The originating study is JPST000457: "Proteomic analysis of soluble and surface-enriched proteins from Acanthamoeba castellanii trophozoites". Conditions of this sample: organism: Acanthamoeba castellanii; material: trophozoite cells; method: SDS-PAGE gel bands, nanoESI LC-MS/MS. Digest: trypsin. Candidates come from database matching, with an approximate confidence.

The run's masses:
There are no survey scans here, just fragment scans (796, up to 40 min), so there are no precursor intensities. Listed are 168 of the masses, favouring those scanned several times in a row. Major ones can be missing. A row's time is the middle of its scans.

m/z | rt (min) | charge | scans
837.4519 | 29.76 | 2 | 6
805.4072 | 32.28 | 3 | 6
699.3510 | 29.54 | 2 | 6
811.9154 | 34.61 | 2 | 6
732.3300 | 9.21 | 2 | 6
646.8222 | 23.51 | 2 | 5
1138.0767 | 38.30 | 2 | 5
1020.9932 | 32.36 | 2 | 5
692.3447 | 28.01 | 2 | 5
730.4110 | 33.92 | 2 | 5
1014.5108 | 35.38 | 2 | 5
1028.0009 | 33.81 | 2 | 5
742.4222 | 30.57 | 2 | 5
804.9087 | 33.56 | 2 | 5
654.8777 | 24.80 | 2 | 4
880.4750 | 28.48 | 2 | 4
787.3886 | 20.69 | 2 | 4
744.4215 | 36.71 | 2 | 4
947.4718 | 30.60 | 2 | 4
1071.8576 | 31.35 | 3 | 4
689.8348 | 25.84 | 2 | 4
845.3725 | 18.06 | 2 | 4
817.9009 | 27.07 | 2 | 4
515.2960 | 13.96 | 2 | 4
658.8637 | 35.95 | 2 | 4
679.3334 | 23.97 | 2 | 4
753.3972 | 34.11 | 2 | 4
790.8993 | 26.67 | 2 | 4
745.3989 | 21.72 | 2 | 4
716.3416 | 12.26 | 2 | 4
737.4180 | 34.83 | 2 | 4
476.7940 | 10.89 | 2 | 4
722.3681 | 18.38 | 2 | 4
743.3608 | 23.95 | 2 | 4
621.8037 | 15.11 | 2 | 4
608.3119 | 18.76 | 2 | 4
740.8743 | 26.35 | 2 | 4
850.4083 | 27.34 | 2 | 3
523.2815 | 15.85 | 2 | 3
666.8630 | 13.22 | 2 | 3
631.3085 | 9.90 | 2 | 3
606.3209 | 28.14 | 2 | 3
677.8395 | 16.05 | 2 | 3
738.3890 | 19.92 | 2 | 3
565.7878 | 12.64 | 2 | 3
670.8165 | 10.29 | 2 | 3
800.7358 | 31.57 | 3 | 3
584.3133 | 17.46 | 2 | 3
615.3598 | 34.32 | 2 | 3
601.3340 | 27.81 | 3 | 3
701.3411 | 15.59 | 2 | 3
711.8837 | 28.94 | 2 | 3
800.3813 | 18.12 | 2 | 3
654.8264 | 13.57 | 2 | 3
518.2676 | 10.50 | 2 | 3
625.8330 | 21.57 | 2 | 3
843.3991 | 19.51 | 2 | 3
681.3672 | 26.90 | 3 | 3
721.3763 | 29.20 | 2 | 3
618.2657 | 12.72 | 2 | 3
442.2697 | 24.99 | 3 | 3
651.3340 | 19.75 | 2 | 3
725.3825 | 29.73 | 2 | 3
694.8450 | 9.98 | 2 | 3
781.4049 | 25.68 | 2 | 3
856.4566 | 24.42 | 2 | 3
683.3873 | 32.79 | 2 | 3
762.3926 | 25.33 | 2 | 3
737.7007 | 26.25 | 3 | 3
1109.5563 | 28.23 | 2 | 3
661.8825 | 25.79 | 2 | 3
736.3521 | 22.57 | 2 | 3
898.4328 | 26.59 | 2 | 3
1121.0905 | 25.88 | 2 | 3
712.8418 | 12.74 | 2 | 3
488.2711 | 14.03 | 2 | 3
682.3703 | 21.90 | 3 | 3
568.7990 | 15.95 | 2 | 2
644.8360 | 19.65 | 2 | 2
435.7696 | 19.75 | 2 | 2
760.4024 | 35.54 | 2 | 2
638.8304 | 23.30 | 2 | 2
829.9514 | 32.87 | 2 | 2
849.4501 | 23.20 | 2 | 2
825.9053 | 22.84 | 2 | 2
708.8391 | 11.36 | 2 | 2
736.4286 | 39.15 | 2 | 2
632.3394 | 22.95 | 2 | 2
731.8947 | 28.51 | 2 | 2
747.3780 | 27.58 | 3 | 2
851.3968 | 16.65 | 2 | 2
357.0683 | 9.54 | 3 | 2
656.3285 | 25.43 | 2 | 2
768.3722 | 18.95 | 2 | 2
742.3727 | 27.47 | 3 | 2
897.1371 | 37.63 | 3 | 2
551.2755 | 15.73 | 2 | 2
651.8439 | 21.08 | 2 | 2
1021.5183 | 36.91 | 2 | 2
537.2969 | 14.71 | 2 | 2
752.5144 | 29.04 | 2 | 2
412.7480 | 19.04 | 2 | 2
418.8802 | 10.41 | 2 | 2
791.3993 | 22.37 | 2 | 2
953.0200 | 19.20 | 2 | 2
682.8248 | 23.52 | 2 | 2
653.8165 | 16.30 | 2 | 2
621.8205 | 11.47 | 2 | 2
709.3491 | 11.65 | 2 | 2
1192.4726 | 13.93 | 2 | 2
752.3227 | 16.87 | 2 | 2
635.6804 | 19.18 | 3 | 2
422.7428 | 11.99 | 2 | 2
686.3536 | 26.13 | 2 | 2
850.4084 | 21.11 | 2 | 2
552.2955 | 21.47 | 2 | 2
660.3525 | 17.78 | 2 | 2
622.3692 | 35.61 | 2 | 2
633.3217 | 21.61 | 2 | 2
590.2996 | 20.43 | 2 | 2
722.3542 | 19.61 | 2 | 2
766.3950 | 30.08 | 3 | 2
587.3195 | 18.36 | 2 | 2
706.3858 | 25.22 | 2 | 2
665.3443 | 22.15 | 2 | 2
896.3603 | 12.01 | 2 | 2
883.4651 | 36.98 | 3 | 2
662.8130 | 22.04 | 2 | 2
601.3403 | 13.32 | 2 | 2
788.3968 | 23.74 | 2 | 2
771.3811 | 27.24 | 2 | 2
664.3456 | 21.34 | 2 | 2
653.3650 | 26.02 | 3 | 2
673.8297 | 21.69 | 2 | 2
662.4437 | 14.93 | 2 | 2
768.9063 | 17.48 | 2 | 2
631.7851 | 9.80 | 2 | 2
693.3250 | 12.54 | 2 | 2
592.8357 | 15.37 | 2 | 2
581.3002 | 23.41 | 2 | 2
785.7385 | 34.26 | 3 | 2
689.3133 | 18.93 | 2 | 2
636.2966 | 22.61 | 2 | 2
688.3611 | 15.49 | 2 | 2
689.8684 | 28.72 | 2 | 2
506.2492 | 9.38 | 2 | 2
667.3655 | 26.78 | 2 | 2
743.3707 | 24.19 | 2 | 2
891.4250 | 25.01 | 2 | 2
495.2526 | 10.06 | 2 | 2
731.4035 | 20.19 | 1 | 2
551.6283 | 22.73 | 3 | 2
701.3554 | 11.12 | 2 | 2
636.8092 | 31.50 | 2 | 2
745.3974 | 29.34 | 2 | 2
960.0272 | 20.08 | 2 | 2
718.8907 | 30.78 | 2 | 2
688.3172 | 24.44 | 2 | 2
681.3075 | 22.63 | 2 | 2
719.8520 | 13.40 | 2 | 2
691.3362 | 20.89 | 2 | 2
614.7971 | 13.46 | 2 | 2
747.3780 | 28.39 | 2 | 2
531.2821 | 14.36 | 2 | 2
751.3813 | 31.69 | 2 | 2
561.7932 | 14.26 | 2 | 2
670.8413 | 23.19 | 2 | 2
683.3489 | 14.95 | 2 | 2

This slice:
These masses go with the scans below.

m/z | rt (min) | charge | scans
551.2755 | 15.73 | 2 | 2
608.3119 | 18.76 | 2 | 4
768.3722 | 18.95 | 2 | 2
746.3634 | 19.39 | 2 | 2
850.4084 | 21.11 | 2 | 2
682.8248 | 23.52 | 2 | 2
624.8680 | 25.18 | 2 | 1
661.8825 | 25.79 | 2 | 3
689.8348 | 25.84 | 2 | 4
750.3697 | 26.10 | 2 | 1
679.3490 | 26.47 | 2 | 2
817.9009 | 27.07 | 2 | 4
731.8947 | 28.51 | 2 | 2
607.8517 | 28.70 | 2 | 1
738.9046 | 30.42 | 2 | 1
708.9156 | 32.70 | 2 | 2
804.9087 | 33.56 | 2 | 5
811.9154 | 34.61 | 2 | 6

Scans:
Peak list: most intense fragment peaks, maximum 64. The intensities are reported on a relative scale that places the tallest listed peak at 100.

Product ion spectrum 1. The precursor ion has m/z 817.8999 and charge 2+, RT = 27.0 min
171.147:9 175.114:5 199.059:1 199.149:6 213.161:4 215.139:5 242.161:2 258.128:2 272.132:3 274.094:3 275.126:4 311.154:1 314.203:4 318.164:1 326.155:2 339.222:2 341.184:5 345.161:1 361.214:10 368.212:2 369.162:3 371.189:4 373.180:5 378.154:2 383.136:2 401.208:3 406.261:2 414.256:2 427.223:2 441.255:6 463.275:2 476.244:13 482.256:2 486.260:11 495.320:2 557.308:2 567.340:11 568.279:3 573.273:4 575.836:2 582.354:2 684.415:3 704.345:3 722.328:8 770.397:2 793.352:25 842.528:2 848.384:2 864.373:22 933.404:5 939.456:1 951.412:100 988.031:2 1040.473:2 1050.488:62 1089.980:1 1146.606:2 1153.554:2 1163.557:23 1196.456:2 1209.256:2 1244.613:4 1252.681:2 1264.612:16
ID: VAGE[+14.0157]TLVSAAMDDSVR 85%
Interpreted peaks: [(175.114, "y1"), (361.214, "y3"), (476.244, "y4"), (722.328, "y6"), (793.352, "y7"), (864.373, "y8"), (951.412, "y9"), (1050.488, "y10"), (1163.557, "y11"), (1264.612, "y12"), (704.345, "y13^2"), (371.189, "b4"), (684.415, "b7"), (573.273, "y5-H2O"), (933.404, "y9-H2O"), (213.161, "int(LV)"), (215.139, "int(TL)"), (314.203, "int(TLV)")]

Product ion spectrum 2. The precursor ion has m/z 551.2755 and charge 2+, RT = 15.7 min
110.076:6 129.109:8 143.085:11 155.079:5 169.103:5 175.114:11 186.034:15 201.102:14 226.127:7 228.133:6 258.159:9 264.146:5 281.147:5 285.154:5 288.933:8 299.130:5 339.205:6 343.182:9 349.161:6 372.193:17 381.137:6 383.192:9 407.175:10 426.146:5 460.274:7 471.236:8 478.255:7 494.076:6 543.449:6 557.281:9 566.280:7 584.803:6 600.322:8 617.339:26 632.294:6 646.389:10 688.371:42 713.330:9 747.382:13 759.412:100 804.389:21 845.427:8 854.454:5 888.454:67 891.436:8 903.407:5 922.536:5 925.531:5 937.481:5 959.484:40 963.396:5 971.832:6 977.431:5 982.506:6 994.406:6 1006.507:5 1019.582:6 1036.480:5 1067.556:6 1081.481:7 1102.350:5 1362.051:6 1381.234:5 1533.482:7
ID: AAAEAAVEE[+14.0157]AR 60%; AAAEAAVE[+14.0157]EAR 25%
Too few site-determining ions to place the modification firmly.
Interpreted peaks (top candidate): [(175.114, "y1"), (617.339, "y5"), (688.371, "y6"), (759.412, "y7"), (888.454, "y8"), (959.484, "y9"), (143.085, "b2"), (713.330, "b8"), (372.193, "y3-NH3"), (600.322, "y5-NH3"), (471.236, "y9-H2O^2"), (566.280, "b7-H2O")]

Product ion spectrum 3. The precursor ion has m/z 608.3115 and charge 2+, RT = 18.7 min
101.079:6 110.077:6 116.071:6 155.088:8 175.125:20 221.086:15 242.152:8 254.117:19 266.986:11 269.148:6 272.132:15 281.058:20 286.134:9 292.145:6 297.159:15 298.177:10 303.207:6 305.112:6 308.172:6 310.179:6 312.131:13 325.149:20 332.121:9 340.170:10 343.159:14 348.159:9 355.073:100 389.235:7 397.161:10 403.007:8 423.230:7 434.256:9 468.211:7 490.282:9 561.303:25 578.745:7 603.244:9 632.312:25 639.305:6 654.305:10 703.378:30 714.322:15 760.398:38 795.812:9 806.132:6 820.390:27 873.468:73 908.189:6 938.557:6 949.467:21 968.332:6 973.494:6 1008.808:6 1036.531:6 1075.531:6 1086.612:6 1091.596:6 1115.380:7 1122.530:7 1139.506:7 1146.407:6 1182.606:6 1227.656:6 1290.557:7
ID: EAAALQAE[+14.0157]AEAK 45%; EAAALQAEAE[+14.0157]AK 45%
Too few site-determining ions to place the modification firmly.
Interpreted peaks (top candidate): [(561.303, "y5"), (632.312, "y6"), (760.398, "y7"), (873.468, "y8"), (1086.612, "y11"), (272.132, "b3"), (343.159, "b4"), (254.117, "b3-H2O"), (325.149, "b4-H2O")]

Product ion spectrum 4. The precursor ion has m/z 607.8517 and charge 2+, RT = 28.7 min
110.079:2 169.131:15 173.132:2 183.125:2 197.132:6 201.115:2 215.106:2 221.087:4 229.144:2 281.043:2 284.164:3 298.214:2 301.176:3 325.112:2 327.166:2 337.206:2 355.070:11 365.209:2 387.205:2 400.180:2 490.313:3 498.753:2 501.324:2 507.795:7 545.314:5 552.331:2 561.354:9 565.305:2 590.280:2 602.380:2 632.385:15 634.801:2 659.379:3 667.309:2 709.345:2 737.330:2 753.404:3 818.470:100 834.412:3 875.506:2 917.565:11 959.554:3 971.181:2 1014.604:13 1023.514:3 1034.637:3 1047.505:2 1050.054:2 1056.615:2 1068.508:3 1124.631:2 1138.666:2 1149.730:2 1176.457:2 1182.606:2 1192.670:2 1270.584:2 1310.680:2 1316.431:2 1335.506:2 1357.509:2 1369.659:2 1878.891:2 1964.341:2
ID: LSPVSVAFLGPK 55%
Interpreted peaks: [(301.176, "y3"), (561.354, "y5"), (632.385, "y6"), (818.470, "y8"), (917.565, "y9"), (1014.604, "y10"), (507.795, "y10^2"), (201.115, "b2"), (284.164, "y3-NH3"), (173.132, "a2"), (169.131, "int(PV-CO)"), (197.132, "int(PV)")]

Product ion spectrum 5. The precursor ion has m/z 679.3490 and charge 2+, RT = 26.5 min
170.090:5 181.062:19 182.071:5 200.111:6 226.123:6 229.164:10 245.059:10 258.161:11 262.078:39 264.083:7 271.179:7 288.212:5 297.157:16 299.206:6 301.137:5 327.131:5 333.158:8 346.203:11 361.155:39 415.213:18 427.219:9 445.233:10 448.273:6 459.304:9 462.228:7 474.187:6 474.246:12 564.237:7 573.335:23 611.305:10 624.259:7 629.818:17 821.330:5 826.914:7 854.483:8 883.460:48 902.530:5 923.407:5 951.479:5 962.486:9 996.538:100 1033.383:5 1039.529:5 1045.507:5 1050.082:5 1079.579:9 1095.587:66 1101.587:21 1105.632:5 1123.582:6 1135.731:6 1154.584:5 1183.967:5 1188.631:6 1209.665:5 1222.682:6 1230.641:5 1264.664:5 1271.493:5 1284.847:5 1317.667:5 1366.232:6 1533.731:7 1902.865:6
ID: NM[+15.9949]VLFYNLAQK via the M+1 peak 99%
Interpreted peaks: [(346.203, "y3"), (459.304, "y4"), (573.335, "y5"), (883.460, "y7"), (996.538, "y8"), (1095.587, "y9"), (262.078, "b2"), (361.155, "b3"), (474.246, "b4"), (245.059, "b2-NH3"), (297.157, "b3-CH4SO"), (333.158, "a3"), (462.228, "int(YNLA)")]

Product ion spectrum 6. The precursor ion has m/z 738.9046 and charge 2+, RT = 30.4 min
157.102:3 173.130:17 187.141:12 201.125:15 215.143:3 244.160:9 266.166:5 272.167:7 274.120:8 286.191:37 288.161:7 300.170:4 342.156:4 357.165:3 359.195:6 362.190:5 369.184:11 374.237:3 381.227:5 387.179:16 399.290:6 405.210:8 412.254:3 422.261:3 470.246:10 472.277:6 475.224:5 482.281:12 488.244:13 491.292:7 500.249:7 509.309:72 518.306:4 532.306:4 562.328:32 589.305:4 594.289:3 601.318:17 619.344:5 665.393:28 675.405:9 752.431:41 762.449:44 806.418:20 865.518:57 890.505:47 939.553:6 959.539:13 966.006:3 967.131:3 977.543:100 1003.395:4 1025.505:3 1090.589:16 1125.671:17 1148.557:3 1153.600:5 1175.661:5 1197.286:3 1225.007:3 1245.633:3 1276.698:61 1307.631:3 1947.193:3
ID: SIADLSQSIYIPR[+14.0157] 85%
Interpreted peaks: [(286.191, "y2"), (562.328, "y4"), (675.405, "y5"), (762.449, "y6"), (890.505, "y7"), (977.543, "y8"), (1090.589, "y9"), (1276.698, "y11"), (201.125, "b2"), (272.167, "b3"), (387.179, "b4"), (959.539, "y8-H2O"), (369.184, "b4-H2O"), (173.130, "a2"), (244.160, "a3"), (359.195, "a4")]

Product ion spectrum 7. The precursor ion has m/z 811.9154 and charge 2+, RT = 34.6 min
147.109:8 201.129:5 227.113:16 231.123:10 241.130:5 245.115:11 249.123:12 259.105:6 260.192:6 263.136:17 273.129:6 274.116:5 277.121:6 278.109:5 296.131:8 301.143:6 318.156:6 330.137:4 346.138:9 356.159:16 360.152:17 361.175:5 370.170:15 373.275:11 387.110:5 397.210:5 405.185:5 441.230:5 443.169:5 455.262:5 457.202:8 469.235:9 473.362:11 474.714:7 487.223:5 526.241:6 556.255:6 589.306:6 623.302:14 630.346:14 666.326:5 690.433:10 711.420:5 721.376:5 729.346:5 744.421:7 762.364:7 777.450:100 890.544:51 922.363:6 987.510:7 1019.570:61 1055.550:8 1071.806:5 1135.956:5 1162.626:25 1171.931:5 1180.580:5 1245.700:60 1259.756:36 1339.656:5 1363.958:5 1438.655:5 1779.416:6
ID: EFSPE[+14.0157]EISSMVLIK 85%
Interpreted peaks: [(147.109, "y1"), (260.192, "y2"), (373.275, "y3"), (690.433, "y6"), (777.450, "y7"), (890.544, "y8"), (1019.570, "y9"), (1162.626, "y10"), (630.346, "y11^2"), (277.121, "b2"), (259.105, "b2-H2O"), (346.138, "b3-H2O"), (249.123, "a2")]

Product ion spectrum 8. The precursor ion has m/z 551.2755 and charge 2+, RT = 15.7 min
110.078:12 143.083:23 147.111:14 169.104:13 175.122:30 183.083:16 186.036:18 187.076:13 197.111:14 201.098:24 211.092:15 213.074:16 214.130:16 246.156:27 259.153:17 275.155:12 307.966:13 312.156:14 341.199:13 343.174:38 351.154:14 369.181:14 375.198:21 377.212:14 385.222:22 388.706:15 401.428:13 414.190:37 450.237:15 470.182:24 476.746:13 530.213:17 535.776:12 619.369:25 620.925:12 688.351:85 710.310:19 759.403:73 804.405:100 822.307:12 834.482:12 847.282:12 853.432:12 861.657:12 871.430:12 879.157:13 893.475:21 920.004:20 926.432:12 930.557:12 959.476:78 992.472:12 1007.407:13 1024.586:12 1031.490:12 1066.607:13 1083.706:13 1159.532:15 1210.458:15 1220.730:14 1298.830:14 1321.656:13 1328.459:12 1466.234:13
ID: AAAEAAVE[+14.0157]EAR 80%; AAAEAAVEE[+14.0157]AR 5%
Too few site-determining ions to place the modification firmly.
Interpreted peaks (top candidate): [(175.122, "y1"), (246.156, "y2"), (375.198, "y3"), (688.351, "y6"), (759.403, "y7"), (959.476, "y9"), (143.083, "b2"), (343.174, "b4"), (414.190, "b5"), (871.430, "y8-NH3")]

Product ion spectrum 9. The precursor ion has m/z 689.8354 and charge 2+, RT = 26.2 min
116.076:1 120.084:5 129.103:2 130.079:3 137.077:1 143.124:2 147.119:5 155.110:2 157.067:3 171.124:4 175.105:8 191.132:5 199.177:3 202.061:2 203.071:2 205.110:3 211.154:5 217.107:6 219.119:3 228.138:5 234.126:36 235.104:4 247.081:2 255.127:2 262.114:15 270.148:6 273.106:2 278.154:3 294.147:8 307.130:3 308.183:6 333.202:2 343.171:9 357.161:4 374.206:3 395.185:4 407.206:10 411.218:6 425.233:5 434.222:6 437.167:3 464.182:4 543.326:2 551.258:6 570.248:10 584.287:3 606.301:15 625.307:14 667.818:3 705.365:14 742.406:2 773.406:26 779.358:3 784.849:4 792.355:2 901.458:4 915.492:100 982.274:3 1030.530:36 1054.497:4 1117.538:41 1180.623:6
ID: not identified

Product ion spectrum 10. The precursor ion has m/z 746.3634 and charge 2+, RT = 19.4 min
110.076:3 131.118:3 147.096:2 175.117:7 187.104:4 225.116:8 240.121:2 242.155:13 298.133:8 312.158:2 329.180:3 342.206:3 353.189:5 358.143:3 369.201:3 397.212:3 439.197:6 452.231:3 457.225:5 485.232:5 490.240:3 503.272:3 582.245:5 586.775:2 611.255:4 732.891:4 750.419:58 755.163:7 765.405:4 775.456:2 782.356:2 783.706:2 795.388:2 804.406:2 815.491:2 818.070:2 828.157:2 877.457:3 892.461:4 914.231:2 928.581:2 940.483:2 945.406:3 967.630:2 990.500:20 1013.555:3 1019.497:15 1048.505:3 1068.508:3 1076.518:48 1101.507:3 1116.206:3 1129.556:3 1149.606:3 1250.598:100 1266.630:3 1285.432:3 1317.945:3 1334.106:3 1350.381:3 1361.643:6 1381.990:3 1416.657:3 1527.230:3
ID: IQSSGGLSE[+14.0157]SEIDR 15%; IQSSGGLSESE[+14.0157]IDR 15%; IQSSGGLSESEID[+14.0157]R 10%
Too few site-determining ions to place the modification firmly.
Interpreted peaks (top candidate): [(175.117, "y1"), (1019.497, "y9"), (1076.518, "y10"), (1250.598, "y12"), (242.155, "b2"), (329.180, "b3"), (1361.643, "y13-NH3"), (225.116, "b2-NH3"), (312.158, "b3-NH3")]

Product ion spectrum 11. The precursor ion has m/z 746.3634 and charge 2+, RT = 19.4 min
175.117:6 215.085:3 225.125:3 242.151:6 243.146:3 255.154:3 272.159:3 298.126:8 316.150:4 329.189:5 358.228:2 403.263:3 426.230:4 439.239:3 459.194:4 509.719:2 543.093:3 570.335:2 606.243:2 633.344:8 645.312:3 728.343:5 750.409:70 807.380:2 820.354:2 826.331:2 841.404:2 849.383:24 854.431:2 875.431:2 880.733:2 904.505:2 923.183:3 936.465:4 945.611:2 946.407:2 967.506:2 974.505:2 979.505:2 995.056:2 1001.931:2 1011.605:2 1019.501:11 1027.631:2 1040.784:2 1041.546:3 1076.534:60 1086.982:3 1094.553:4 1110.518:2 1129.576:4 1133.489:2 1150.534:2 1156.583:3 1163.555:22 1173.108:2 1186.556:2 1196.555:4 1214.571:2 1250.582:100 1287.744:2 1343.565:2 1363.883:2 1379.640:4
ID: no reliable match

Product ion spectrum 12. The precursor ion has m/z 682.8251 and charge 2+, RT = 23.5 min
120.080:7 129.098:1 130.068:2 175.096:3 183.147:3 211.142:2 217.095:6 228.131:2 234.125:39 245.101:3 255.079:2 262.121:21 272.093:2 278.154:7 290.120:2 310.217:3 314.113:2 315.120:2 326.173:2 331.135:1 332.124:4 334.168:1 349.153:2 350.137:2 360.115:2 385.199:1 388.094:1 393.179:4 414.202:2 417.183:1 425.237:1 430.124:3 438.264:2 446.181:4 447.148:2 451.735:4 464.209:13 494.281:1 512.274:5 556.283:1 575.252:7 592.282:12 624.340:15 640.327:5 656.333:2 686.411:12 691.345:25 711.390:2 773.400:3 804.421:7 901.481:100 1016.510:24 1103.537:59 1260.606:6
ID: NFSDPIVQADMK 99%
Interpreted peaks: [(278.154, "y2"), (393.179, "y3"), (464.209, "y4"), (592.282, "y5"), (691.345, "y6"), (804.421, "y7"), (901.481, "y8"), (1016.510, "y9"), (1103.537, "y10"), (262.121, "b2"), (349.153, "b3"), (773.400, "b7"), (575.252, "y5-NH3"), (245.101, "b2-NH3"), (331.135, "b3-H2O"), (332.124, "b3-NH3"), (446.181, "b4-H2O"), (447.148, "b4-NH3"), (234.125, "a2"), (183.147, "int(PI-CO)"), (211.142, "int(PI)"), (228.131, "int(VQ)"), (310.217, "int(PIV)"), (326.173, "int(DPI)"), (350.137, "int(FSD)"), (414.202, "int(VQAD)"), (425.237, "int(DPIV)"), (624.340, "int(PIVQAD)"), (120.080, "imm F")]

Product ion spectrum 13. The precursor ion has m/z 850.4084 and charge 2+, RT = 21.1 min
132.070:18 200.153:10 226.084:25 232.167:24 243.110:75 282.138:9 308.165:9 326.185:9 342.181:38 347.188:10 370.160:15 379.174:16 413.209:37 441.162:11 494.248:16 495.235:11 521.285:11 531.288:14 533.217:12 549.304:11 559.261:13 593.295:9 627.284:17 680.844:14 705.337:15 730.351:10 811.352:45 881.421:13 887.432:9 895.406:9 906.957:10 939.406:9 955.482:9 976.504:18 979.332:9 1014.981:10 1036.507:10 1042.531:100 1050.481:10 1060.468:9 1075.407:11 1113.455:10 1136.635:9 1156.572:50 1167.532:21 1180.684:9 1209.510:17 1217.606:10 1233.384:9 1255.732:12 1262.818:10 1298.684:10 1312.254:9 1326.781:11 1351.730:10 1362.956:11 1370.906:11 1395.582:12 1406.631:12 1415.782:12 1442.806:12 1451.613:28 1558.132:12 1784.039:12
ID: unknown

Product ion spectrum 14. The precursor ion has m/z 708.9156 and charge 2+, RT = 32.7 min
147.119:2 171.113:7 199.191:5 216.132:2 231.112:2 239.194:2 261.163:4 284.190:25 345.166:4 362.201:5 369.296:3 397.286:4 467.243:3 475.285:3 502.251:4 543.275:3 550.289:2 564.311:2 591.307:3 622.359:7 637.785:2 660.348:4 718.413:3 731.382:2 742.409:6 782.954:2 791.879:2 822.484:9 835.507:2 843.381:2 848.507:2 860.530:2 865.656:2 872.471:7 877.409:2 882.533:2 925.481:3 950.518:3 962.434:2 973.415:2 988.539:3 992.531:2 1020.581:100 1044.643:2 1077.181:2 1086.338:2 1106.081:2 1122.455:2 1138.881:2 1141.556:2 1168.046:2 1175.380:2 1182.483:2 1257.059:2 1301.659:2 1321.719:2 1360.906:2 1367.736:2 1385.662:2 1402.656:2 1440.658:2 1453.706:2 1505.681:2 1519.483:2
ID: AVILPTSIFLTNK 99%
Interpreted peaks: [(147.119, "y1"), (261.163, "y2"), (362.201, "y3"), (475.285, "y4"), (622.359, "y5"), (822.484, "y7"), (1020.581, "y9"), (171.113, "b2"), (284.190, "b3"), (397.286, "b4"), (345.166, "y3-NH3"), (718.413, "y6-NH3")]

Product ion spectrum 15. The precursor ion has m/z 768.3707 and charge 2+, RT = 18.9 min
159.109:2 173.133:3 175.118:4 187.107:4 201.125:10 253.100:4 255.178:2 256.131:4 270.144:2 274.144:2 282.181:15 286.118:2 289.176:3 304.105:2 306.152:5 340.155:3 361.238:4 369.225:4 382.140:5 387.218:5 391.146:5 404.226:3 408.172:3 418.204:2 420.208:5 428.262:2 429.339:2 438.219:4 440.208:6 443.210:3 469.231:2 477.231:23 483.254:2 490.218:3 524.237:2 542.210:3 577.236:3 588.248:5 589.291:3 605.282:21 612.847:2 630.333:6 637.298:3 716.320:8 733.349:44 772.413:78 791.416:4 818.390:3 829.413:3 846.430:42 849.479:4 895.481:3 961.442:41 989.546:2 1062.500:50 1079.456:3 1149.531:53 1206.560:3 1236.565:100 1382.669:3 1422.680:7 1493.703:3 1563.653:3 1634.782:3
ID: unassigned

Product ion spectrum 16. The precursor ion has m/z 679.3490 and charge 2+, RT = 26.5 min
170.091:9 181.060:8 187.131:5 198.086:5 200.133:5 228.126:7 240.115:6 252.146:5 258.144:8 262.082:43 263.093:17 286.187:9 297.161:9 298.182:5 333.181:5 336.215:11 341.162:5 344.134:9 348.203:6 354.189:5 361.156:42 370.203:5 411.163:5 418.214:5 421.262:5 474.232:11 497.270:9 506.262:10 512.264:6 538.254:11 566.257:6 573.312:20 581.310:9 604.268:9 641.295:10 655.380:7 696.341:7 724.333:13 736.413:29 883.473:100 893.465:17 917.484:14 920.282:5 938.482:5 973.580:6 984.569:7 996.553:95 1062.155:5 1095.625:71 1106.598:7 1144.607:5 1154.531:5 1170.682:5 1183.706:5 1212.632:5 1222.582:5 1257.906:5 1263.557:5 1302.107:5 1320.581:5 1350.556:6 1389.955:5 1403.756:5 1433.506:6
ID: NM[+15.9949]VLFYNLAQK via the M+1 peak 60%
Interpreted peaks: [(736.413, "y6"), (883.473, "y7"), (996.553, "y8"), (1095.625, "y9"), (262.082, "b2"), (361.156, "b3"), (474.232, "b4"), (258.144, "y2-NH3"), (198.086, "b2-CH4SO"), (297.161, "b3-CH4SO"), (344.134, "b3-NH3")]

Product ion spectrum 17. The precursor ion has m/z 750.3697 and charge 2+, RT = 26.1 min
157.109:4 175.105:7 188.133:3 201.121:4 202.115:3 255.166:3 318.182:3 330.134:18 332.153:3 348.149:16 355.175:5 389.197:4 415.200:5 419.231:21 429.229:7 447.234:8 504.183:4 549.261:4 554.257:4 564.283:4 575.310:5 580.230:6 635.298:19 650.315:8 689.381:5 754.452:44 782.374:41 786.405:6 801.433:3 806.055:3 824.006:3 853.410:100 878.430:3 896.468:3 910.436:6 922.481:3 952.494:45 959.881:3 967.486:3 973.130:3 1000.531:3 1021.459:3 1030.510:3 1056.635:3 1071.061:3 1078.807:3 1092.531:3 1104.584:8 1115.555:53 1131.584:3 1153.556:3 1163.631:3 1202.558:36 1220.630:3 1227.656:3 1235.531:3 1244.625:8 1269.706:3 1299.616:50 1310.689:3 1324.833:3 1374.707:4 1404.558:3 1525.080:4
ID: VTPSYVAFTDTE[+14.0157]R 85%
Interpreted peaks: [(318.182, "y2"), (419.231, "y3"), (635.298, "y5"), (782.374, "y6"), (853.410, "y7"), (952.494, "y8"), (1115.555, "y9"), (1202.558, "y10"), (1299.616, "y11"), (650.315, "y11^2"), (201.121, "b2"), (157.109, "y1-H2O"), (549.261, "y9-H2O^2"), (447.234, "int(PSYV)")]

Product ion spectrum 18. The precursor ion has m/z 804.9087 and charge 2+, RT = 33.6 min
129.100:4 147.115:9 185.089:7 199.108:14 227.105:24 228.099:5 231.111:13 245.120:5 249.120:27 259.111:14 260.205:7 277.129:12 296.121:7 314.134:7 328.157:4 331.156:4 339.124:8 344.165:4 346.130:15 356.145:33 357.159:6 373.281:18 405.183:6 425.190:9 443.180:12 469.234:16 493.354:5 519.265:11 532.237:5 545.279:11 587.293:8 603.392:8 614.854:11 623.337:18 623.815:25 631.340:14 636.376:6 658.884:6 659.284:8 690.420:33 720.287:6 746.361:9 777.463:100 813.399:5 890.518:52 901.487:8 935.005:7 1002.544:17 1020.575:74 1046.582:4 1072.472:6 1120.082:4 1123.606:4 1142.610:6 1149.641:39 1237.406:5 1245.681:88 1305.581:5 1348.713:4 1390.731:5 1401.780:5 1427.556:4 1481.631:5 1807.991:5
Compared with scan 7, the neutral mass is about 14.01 Da lighter. The peaks in common include scan 7's y3, y6 and y7. Shifted by that mass, divided by the ion's charge: that scan's y11^2 to 623.337.
ID: EFSPEEISSMVLIK 99%
Interpreted peaks: [(147.115, "y1"), (260.205, "y2"), (373.281, "y3"), (603.392, "y5"), (690.420, "y6"), (777.463, "y7"), (890.518, "y8"), (1245.681, "y11"), (623.337, "y11^2"), (277.129, "b2"), (129.100, "y1-H2O"), (1002.544, "y9-NH3"), (259.111, "b2-H2O"), (346.130, "b3-H2O"), (443.180, "b4-H2O"), (249.120, "a2"), (185.089, "int(SP)"), (199.108, "int(PE-CO)"), (227.105, "int(PE)"), (296.121, "int(SPE-H2O)"), (314.134, "int(SPE)"), (356.145, "int(PEE)"), (405.183, "int(SSMV)"), (469.234, "int(PEEI)")]

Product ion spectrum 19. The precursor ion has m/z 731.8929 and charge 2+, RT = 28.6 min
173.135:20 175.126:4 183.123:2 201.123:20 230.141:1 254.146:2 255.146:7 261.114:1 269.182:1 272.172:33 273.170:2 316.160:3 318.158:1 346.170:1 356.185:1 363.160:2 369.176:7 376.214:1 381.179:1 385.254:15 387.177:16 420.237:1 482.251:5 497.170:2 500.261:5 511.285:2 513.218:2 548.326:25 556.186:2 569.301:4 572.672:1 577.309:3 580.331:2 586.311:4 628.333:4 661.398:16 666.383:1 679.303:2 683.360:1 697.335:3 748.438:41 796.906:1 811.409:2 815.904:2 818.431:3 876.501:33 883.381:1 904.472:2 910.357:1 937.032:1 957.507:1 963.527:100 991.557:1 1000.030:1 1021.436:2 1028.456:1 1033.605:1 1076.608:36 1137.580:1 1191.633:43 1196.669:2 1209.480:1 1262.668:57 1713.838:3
Relative to scan 6, this peptide measures about 14.02 Da lighter. The peaks in common include scan 6's b2 and b4. Moved by the same mass: that scan's y2 to 272.172, y6 to 748.438, y7 to 876.501, y8 to 963.527, y11 to 1262.668.
ID: SIADLSQSIYIPR 99%
Interpreted peaks: [(175.126, "y1"), (272.172, "y2"), (385.254, "y3"), (548.326, "y4"), (661.398, "y5"), (748.438, "y6"), (876.501, "y7"), (963.527, "y8"), (482.251, "y8^2"), (1076.608, "y9"), (1262.668, "y11"), (201.123, "b2"), (387.177, "b4"), (500.261, "b5"), (1191.633, "b11"), (255.146, "y2-NH3"), (254.146, "b3-H2O"), (369.176, "b4-H2O"), (569.301, "b6-H2O"), (697.335, "b7-H2O"), (173.135, "a2")]

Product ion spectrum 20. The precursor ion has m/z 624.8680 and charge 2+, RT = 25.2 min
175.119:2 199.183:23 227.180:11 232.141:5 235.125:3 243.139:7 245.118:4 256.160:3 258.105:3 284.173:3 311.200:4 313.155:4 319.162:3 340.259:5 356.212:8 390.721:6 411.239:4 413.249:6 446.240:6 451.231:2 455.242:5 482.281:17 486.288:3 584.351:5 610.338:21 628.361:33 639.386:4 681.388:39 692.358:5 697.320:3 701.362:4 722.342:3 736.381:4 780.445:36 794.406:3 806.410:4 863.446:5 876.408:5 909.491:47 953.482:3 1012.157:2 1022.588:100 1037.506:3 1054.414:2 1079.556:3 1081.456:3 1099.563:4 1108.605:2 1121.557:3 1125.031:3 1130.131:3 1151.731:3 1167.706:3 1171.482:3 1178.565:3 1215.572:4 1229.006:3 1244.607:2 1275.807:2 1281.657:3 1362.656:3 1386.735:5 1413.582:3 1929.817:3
ID: LILEVAQHLGR 99%
Interpreted peaks: [(175.119, "y1"), (232.141, "y2"), (482.281, "y4"), (610.338, "y5"), (681.388, "y6"), (780.445, "y7"), (390.721, "y7^2"), (909.491, "y8"), (455.242, "y8^2"), (1022.588, "y9"), (227.180, "b2"), (340.259, "b3"), (446.240, "y8-H2O^2"), (199.183, "a2"), (356.212, "int(ILE)")]

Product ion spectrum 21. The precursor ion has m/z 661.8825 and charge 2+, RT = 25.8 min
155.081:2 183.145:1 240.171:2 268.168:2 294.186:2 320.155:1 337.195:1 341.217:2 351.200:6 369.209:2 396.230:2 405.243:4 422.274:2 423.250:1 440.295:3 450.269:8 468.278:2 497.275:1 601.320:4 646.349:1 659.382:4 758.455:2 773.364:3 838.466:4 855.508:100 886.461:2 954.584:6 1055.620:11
ID: GPITVPVGAATLGR[+14.0157] 35%
Interpreted peaks: [(659.382, "y7"), (758.455, "y8"), (855.508, "y9"), (954.584, "y10"), (1055.620, "y11"), (155.081, "b2"), (268.168, "b3"), (369.209, "b4"), (468.278, "b5"), (838.466, "y9-NH3"), (351.200, "b4-H2O"), (450.269, "b5-H2O"), (240.171, "a3"), (341.217, "a4"), (396.230, "int(PVGAA)"), (497.275, "int(PVGAAT)")]

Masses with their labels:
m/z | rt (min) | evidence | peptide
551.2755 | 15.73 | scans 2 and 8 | AAAEAAVE[+14.0157]EAR (site uncertain)
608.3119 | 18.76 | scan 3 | EAAALQAE[+14.0157]AEAK (site uncertain)
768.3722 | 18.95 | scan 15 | unassigned
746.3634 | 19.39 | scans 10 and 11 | IQSSGGLSE[+14.0157]SEIDR (only a guess)
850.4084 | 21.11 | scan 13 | unassigned
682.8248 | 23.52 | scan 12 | NFSDPIVQADMK
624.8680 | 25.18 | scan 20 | LILEVAQHLGR
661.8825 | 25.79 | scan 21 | GPITVPVGAATLGR[+14.0157] (only a guess)
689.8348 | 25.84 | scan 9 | unassigned
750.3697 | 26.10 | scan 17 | VTPSYVAFTDTE[+14.0157]R
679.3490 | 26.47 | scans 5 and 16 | NM[+15.9949]VLFYNLAQK via the M+1 peak
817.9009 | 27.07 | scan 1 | VAGE[+14.0157]TLVSAAMDDSVR
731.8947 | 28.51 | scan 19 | SIADLSQSIYIPR
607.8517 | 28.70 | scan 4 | LSPVSVAFLGPK (uncertain)
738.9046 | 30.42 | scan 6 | SIADLSQSIYIPR[+14.0157]
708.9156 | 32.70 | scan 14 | AVILPTSIFLTNK
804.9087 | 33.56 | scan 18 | EFSPEEISSMVLIK
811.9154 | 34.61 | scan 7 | EFSPE[+14.0157]EISSMVLIK